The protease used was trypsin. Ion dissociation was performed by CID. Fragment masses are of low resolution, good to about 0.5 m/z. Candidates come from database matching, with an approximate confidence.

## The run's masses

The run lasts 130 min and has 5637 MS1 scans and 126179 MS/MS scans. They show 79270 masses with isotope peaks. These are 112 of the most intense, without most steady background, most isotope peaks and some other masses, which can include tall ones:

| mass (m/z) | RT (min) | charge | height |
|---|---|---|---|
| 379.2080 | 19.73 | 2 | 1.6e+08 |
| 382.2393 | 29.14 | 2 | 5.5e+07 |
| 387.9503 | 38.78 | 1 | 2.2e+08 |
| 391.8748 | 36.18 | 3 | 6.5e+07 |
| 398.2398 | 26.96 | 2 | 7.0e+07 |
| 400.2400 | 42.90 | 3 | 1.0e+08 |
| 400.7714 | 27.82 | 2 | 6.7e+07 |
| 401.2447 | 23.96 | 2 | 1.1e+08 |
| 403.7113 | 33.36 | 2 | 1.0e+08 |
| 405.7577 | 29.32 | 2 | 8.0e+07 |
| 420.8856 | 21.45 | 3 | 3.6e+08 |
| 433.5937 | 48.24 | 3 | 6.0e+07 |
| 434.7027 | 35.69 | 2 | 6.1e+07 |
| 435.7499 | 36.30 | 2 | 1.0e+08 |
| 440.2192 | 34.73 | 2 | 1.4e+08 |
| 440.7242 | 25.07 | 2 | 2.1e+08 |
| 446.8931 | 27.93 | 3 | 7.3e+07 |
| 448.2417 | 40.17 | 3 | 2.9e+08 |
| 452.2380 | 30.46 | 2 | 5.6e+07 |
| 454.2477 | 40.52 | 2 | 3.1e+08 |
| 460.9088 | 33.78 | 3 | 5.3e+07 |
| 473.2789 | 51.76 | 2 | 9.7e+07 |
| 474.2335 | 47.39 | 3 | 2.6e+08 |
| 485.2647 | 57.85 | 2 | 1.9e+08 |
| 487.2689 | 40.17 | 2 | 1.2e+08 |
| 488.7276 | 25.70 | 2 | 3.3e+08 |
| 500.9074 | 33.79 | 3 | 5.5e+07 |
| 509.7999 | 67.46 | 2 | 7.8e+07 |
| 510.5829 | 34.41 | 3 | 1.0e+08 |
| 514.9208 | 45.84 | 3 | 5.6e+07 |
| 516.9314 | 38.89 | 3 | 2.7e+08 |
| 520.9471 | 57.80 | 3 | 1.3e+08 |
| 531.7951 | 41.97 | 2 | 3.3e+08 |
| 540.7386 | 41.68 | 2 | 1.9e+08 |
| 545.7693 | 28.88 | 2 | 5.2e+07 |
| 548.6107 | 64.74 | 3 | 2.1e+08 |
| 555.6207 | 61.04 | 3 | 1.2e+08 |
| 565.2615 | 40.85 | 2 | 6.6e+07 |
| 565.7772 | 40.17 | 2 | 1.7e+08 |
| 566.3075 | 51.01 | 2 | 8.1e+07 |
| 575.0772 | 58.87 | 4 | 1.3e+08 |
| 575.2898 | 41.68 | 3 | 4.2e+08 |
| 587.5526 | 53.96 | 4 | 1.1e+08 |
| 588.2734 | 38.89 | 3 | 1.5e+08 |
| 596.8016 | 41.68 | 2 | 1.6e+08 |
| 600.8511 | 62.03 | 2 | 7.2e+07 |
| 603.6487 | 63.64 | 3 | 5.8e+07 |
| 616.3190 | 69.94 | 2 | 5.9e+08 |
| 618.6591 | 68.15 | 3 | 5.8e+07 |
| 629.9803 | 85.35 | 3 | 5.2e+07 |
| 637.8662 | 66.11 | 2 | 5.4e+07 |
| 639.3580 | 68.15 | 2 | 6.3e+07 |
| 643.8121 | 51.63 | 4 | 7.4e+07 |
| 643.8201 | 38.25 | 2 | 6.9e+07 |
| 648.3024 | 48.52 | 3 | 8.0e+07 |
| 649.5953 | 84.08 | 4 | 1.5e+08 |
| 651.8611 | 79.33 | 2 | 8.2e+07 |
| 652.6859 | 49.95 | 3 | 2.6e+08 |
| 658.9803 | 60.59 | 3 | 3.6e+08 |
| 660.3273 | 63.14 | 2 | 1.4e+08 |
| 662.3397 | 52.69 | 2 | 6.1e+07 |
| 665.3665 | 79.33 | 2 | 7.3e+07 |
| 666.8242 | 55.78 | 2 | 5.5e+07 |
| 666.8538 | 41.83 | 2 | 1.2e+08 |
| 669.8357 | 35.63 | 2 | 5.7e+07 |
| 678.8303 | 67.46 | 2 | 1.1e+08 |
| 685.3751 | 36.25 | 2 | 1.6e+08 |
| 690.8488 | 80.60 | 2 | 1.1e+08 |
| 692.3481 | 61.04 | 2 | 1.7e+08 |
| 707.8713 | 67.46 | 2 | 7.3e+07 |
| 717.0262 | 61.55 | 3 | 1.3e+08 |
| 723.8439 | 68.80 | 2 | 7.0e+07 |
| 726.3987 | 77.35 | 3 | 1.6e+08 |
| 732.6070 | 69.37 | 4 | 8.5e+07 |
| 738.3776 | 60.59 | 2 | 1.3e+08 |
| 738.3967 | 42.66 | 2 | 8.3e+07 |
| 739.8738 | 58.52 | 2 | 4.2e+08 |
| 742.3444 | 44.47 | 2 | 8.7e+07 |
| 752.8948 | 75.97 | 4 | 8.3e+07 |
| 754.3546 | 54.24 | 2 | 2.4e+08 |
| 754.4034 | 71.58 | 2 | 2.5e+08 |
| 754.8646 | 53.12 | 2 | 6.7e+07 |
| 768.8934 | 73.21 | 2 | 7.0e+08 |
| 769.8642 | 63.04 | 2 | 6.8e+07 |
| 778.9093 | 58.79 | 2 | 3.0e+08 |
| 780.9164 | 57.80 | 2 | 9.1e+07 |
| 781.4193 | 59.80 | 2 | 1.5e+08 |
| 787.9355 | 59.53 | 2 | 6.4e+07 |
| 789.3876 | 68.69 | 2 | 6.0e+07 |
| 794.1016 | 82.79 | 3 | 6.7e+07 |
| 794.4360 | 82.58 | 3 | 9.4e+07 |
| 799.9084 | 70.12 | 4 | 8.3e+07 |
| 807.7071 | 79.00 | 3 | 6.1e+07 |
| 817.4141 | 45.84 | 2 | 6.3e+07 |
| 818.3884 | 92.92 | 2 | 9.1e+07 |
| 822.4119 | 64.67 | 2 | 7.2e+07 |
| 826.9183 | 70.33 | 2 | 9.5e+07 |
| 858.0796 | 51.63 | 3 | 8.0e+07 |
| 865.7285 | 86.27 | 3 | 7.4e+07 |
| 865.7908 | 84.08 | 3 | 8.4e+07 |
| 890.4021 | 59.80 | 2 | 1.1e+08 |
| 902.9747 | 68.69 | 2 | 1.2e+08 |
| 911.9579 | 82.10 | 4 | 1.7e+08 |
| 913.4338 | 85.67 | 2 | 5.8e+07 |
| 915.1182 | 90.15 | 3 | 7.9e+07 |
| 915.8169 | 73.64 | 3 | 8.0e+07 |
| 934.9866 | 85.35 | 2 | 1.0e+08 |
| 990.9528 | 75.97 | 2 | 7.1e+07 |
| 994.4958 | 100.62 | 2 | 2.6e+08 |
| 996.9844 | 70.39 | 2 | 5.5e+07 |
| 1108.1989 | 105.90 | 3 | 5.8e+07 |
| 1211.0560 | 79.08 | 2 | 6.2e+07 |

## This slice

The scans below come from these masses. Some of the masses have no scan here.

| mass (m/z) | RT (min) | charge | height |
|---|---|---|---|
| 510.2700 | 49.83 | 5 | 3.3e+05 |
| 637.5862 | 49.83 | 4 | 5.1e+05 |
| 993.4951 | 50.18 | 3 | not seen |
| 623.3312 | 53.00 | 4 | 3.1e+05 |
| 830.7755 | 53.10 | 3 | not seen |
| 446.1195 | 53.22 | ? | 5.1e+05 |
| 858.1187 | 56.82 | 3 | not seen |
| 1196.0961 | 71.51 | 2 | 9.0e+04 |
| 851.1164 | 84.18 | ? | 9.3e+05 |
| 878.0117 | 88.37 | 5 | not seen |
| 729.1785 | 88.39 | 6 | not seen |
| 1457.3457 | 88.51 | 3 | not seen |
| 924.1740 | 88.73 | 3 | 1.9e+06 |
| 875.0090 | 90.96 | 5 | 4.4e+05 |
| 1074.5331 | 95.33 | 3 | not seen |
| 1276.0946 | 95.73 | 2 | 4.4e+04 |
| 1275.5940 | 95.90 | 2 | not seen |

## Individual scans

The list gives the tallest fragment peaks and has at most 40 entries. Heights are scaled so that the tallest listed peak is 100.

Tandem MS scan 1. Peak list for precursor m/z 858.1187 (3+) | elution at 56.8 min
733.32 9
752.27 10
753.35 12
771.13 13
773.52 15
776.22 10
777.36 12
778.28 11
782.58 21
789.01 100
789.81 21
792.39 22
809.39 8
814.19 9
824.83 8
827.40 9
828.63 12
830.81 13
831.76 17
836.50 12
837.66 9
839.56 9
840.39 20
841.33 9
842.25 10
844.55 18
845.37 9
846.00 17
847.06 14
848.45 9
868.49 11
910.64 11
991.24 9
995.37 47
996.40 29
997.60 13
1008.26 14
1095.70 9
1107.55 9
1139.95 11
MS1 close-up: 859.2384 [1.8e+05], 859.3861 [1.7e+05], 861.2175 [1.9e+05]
Labelled peaks: y15 2+ 789.01 | b9 995.37 | b9 isotope 996.40 | b15 2+ 782.58 | y9 1008.26 | b7 753.35 | b17 2+ 910.64 | y7 752.27
Putative peptide: LRSPVISIEPPSSTVQQGQDASFK selected as M+1 [tentative, 40%]

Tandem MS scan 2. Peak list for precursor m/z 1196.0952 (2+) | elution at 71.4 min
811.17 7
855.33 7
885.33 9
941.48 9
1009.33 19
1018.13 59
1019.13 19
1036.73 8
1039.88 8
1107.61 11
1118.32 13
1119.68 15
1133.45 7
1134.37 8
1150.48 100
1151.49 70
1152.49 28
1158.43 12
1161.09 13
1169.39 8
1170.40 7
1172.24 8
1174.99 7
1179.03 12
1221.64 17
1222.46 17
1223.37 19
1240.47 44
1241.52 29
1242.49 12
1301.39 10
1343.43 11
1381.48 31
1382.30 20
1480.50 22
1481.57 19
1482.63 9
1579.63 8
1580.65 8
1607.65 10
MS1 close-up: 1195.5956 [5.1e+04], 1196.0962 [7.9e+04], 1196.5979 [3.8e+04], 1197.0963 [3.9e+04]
Labelled peaks: y10 1150.48 | y10 isotope 1151.49 | y12 1381.48 | b12 1241.52 | y13 1480.50 | y12 isotope 1382.30 | y13 isotope 1481.57 | y11 1221.64 | b12 isotope 1242.49 | b16 1607.65 | y14 1579.63 | y14 isotope 1580.65 | y7 855.33 | y10-NH3 1133.45
Putative peptide: AKVPADTEVVC[Carbamidomethyl]APPTAYIDFAR [good, 90%]

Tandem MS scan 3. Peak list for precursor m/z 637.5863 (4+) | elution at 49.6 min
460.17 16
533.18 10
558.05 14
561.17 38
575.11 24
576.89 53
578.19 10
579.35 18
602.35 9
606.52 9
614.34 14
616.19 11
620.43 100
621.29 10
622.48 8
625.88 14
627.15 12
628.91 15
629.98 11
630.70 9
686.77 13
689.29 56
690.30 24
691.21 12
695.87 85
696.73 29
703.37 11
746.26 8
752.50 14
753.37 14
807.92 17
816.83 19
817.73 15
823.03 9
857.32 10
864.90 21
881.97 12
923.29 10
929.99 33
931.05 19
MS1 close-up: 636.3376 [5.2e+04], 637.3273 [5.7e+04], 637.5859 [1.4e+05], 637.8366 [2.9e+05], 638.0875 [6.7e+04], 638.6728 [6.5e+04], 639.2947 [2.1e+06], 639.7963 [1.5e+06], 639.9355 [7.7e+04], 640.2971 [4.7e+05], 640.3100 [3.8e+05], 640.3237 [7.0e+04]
Labelled peaks: y16 3+ 620.43 | y12 2+ 695.87 | b6 689.29 | b5 561.17 | y16 2+ 929.99 | y5 575.11 | b6 isotope 690.30 | y14 2+ 816.83 | b10 2+ 579.35 | y4 460.17 | y13 2+ 752.50 | y6 703.37 | a5 533.18 | b14 2+ 823.03
Putative peptide: RYAGLKPEELPTC[Carbamidomethyl]ESLKDTIAR [good, 90%]

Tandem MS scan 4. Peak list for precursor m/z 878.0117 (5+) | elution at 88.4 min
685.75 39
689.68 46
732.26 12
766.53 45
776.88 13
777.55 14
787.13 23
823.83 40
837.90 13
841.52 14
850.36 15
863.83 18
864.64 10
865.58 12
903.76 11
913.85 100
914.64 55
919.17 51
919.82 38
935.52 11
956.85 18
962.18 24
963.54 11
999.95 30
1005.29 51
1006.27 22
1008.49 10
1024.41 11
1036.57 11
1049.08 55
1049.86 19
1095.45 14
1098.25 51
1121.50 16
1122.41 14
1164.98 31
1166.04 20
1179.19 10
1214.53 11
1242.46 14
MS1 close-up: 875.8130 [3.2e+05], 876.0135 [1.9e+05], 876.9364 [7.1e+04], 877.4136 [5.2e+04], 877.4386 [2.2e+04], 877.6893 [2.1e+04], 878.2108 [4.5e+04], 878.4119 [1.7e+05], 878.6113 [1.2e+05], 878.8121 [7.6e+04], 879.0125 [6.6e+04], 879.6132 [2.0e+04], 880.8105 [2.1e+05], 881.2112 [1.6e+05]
Labelled peaks: y26 3+ 1049.08 | y25 3+ 1005.29 | y23 3+ 919.17 | y27 3+ 1098.25 | y19 3+ 766.53 | y29 3+ 1164.98 | b9 1095.45 | b10 1242.46 | y21 3+ 837.90 | b6 732.26 | b8 1024.41
Putative peptide: LNEIDFYEAFMEEPM[Oxidation]TIPDKPNSEEEIVSFVEEHRR [tentative, 50%]; alternatively LNEIDFYEAFM[Oxidation]EEPMTIPDKPNSEEEIVSFVEEHRR [tentative, 40%]

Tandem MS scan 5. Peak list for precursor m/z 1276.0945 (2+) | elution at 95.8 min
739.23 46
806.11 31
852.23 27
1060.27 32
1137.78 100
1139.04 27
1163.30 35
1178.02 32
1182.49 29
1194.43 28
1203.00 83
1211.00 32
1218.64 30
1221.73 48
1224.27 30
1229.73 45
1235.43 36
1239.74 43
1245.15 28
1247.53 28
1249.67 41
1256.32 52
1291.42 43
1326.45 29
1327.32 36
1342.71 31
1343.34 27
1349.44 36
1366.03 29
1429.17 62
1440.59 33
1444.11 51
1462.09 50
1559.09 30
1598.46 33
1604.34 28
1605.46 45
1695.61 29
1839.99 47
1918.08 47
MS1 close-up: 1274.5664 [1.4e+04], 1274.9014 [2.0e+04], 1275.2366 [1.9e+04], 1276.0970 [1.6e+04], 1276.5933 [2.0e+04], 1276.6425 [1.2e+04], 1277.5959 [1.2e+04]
Labelled peaks: y6 739.23 | y10 1239.74 | y11 1326.45 | y7 852.23
Putative peptide: FPEELTQTFMSC[Carbamidomethyl]NLITGMFQR selected as M+1 [tentative, 40%]

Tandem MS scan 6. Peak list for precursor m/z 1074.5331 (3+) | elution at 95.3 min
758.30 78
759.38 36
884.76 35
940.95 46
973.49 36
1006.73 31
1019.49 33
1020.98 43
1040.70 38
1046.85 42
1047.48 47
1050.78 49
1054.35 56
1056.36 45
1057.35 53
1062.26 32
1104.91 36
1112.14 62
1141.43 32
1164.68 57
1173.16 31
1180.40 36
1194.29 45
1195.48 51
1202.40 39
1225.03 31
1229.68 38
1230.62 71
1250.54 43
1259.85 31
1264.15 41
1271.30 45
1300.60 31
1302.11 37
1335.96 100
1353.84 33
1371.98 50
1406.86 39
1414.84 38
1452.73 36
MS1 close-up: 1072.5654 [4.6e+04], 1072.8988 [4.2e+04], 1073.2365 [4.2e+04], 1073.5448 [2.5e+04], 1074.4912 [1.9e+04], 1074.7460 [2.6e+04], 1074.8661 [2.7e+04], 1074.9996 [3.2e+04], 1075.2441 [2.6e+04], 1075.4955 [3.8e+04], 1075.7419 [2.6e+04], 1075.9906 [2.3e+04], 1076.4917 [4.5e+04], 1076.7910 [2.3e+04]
Labelled peaks: no ion series assigned
Putative peptide: not identified

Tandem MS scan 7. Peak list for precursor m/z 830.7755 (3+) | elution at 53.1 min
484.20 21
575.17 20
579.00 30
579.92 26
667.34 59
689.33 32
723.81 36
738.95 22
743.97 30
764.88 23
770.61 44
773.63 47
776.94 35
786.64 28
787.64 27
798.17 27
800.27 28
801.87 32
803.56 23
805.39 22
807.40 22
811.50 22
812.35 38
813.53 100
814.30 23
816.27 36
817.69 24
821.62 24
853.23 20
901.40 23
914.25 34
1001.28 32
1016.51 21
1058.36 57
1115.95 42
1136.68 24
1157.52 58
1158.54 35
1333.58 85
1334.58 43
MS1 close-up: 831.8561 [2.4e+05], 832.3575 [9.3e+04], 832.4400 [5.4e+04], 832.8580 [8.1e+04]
Relative to scan 3, the neutral mass is about 57.01 Da lighter. Shared peaks include scan 3's b6 and y5. Moved by the same mass, divided by the ion's charge: that scan's y12 2+ to 667.34, y13 2+ to 723.81, y16 2+ to 901.40.
Labelled peaks: y12 1333.58 | y12 2+ 667.34 | b10 1157.52 | y12 isotope 1334.58 | y7 816.27 | y13 2+ 723.81 | b6 689.33 | y16 2+ 901.40 | a9 or b18 2+ 1016.51 | y15 2+ 853.23 | y5 575.17
Putative peptide: RYAGLKPEELPTCESLKDTIAR [good, 90%]

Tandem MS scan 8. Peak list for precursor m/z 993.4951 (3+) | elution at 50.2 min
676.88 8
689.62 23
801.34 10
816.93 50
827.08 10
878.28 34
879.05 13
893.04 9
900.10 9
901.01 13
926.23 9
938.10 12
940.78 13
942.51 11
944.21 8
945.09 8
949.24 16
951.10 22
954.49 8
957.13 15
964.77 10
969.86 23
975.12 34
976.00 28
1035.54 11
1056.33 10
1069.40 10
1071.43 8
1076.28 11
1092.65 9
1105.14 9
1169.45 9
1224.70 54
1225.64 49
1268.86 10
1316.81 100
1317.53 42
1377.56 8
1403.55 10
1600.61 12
Labelled peaks: y27 2+ 1316.81 | y25 2+ 1224.70 | y25 3+ 816.93 | y27 3+ 878.28 | y14 2+ 689.62 | b17 1600.61 | y21 2+ 1035.54 | b22 2+ 1076.28 | y19 2+ 942.51 | y11-NH3 1069.40 | b17 2+ 801.34 | y10 926.23 | y14 1377.56
Putative peptide: SSGNPSPPALGEGPRPVPPPC[Carbamidomethyl]VPSGGGAPER selected as M+1 [tentative, 60%]

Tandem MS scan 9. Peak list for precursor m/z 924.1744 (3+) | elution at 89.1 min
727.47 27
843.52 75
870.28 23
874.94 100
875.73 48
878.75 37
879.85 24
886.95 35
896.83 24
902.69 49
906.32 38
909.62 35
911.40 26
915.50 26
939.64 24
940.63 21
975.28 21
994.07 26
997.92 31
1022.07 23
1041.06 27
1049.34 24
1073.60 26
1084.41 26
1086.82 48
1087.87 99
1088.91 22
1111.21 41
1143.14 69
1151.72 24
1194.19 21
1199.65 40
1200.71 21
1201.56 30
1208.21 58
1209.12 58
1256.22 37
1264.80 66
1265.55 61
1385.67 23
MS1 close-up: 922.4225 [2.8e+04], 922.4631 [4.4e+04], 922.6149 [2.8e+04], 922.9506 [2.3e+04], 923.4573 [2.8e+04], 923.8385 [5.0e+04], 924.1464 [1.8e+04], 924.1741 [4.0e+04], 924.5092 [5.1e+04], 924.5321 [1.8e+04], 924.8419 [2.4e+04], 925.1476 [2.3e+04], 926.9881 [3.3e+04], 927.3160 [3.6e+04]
Labelled peaks: y14 2+ or b14 2+ 843.52 | y21 2+ 1264.80 | y20 2+ 1208.21 | y18 2+ 1086.82 | y10 1199.65 | y6 727.47 | b9 or y9 1084.41 | y19 2+ 1151.72 | b11 1385.67 | b17 2+ 1022.07 | y10 isotope 1200.71
Putative peptide: LQLLEPFDKWDGKDLEDLQILIK selected as M+1 [good, 85%]

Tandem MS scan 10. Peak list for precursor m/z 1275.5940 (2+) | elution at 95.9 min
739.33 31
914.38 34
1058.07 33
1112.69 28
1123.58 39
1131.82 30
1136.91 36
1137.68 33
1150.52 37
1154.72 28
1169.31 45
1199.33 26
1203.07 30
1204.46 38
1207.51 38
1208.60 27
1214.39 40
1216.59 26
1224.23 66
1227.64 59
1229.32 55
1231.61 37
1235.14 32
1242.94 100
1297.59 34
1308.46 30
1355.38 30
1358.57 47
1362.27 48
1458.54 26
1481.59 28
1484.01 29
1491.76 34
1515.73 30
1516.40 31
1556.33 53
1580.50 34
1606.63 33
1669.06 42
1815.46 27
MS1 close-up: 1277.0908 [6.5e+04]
Labelled peaks: y6 739.33
Putative peptide: FPEELTQTFMSC[Carbamidomethyl]NLITGMFQR [tentative, 60%]

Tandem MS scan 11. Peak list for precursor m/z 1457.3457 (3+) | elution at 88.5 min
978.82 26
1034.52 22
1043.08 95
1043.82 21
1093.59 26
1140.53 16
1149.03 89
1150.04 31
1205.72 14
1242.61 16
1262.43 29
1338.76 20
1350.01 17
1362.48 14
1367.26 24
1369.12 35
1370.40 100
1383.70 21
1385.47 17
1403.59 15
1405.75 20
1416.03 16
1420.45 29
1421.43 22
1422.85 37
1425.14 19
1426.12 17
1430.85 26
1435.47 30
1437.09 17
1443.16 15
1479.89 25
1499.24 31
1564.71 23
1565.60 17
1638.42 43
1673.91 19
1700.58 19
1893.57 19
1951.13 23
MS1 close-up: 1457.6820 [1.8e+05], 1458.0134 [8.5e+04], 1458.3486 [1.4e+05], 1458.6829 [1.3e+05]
Labelled peaks: y23 2+ 1370.40 | y17 2+ 1043.08 | y19 2+ 1149.03 | y27 2+ 1638.42 | y25 2+ 1499.24 | y32 2+ 1951.13 | y26 2+ 1564.71 | y26 3+ 1043.82 | y11-NH3 1383.70 | y33 3+ 1338.76 | y28 2+ 1673.91 | y31 2+ 1893.57 | b10 1242.61 | y20 2+ 1205.72
Putative peptide: LNEIDFYEAFMEEPMTIPDKPNSEEEIVSFVEEHRR [good, 90%]

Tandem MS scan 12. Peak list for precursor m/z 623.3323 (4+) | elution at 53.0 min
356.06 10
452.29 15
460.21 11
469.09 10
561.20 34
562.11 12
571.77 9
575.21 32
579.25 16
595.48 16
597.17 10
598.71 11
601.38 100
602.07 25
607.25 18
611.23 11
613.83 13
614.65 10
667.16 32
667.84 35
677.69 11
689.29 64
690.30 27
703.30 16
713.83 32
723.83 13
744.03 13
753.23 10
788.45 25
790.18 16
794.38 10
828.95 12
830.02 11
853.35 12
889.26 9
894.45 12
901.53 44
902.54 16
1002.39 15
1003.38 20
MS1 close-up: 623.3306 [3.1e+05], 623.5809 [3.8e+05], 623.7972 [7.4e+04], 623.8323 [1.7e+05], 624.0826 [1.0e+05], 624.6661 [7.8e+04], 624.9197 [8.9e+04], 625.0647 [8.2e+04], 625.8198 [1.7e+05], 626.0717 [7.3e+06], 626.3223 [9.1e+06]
The same neutral mass as scan 7, in a different charge state and at about the same time. Shared peaks include scan 7's b6, y5, y13 2+, y15 2+ and y16 2+.
Labelled peaks: y16 3+ 601.38 | b6 689.29 | y16 2+ 901.53 | y12 2+ 667.84 | b5 561.20 | y5 575.21 | b6 isotope 690.30 | y14 2+ 788.45 | b10 2+ 579.25 | y6 703.30 | y8 2+ 452.29 | y13 2+ 723.83 | b15-H2O 2+ 828.95 | b5 isotope 562.11 | y15 2+ 853.35 | b16 2+ 894.45 | y4 460.21 | b14 2+ 794.38
Putative peptide: RYAGLKPEELPTCESLKDTIAR [good, 90%]

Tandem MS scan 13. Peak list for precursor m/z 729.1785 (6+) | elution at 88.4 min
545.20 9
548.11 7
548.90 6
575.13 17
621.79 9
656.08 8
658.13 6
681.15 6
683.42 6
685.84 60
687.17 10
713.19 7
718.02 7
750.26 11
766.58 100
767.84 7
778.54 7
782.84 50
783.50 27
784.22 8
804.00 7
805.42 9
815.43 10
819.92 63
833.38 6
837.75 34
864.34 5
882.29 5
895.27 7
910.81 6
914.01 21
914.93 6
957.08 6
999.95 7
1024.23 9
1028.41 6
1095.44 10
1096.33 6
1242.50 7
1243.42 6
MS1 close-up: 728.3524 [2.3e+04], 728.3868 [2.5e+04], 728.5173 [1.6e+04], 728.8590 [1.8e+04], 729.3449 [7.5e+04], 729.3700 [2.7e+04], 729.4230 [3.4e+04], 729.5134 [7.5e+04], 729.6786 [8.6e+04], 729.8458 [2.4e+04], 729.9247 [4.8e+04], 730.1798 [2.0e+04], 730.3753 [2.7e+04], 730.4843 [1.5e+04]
Labelled peaks: y19 3+ 766.58 | y21 3+ 837.75 | y23 3+ 914.01 | b11 2+ 687.17 | b9 1095.44 | b8 1024.23 | b10 2+ 621.79 | b7 895.27 | b10 1242.50 | b9 isotope 1096.33 | b10 isotope 1243.42
Putative peptide: LNEIDFYEAFMEEPMTIPDKPNSEEEIVSFVEEHRR [good, 90%]

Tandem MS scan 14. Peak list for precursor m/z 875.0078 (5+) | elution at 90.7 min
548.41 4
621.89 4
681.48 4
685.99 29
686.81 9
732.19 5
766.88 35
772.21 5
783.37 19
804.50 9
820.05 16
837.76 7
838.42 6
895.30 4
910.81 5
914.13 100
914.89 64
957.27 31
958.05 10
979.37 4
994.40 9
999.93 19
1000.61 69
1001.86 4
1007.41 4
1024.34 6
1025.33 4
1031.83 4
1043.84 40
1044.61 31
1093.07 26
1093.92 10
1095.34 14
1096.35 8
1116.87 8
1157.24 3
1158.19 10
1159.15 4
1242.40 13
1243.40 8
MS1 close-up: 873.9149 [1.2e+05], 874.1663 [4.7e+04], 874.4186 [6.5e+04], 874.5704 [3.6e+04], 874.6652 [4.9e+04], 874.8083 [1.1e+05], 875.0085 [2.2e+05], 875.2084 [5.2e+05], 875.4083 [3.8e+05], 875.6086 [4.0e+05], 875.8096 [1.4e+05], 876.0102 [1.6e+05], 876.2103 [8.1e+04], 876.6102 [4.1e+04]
Compared with scan 13, this peptide measures about 0.98 Da heavier. The peaks in common include scan 13's b7, b8, b9, b10, y19 3+ and y23 3+.
Labelled peaks: y23 3+ 914.13 | y26 3+ or y17 2+ 1043.84 | y19 3+ 766.88 | y24 3+ 957.27 | y27 3+ 1093.07 | b9 1095.34 | b10 1242.40 | y20 3+ 804.50 | b10 isotope 1243.40 | b9 isotope 1096.35 | b8 1024.34 | b6 732.19 | b8-NH3 1007.41 | b8 isotope 1025.33 | b7 895.30 | y16 2+ 979.37
Putative peptide: LNEIDFYEAFMEEPMTIPDKPN[Deamidated]SEEEIVSFVEEHRR [tentative, 50%]; alternatively LNEIDFYEAFMEEPMTIPDKPNSEEEIVSFVEEHR[Deamidated]R [speculative, 5%]; alternatively LNEIDFYEAFMEEPMTIPDKPNSEEEIVSFVEEHRR selected as M+1 [speculative, 5%]

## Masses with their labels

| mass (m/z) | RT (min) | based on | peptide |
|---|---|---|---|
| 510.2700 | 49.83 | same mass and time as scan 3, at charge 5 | RYAGLKPEELPTC[Carbamidomethyl]ESLKDTIAR |
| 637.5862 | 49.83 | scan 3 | RYAGLKPEELPTC[Carbamidomethyl]ESLKDTIAR |
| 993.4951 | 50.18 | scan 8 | SSGNPSPPALGEGPRPVPPPC[Carbamidomethyl]VPSGGGAPER selected as M+1 (uncertain) |
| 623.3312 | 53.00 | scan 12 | RYAGLKPEELPTCESLKDTIAR |
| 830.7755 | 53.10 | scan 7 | RYAGLKPEELPTCESLKDTIAR |
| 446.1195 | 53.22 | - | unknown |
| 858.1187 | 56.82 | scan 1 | LRSPVISIEPPSSTVQQGQDASFK selected as M+1 (only a guess) |
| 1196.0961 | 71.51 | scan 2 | AKVPADTEVVC[Carbamidomethyl]APPTAYIDFAR |
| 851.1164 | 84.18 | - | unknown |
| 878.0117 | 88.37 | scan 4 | LNEIDFYEAFMEEPM[Oxidation]TIPDKPNSEEEIVSFVEEHRR (site uncertain) |
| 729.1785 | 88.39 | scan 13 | LNEIDFYEAFMEEPMTIPDKPNSEEEIVSFVEEHRR |
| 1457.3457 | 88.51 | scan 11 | LNEIDFYEAFMEEPMTIPDKPNSEEEIVSFVEEHRR |
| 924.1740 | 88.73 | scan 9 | LQLLEPFDKWDGKDLEDLQILIK selected as M+1 |
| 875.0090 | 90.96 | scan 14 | LNEIDFYEAFMEEPMTIPDKPN[Deamidated]SEEEIVSFVEEHRR (uncertain) |
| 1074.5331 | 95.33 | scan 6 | unknown |
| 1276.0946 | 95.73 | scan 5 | FPEELTQTFMSC[Carbamidomethyl]NLITGMFQR selected as M+1 (only a guess) |
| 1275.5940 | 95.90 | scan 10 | FPEELTQTFMSC[Carbamidomethyl]NLITGMFQR (uncertain) |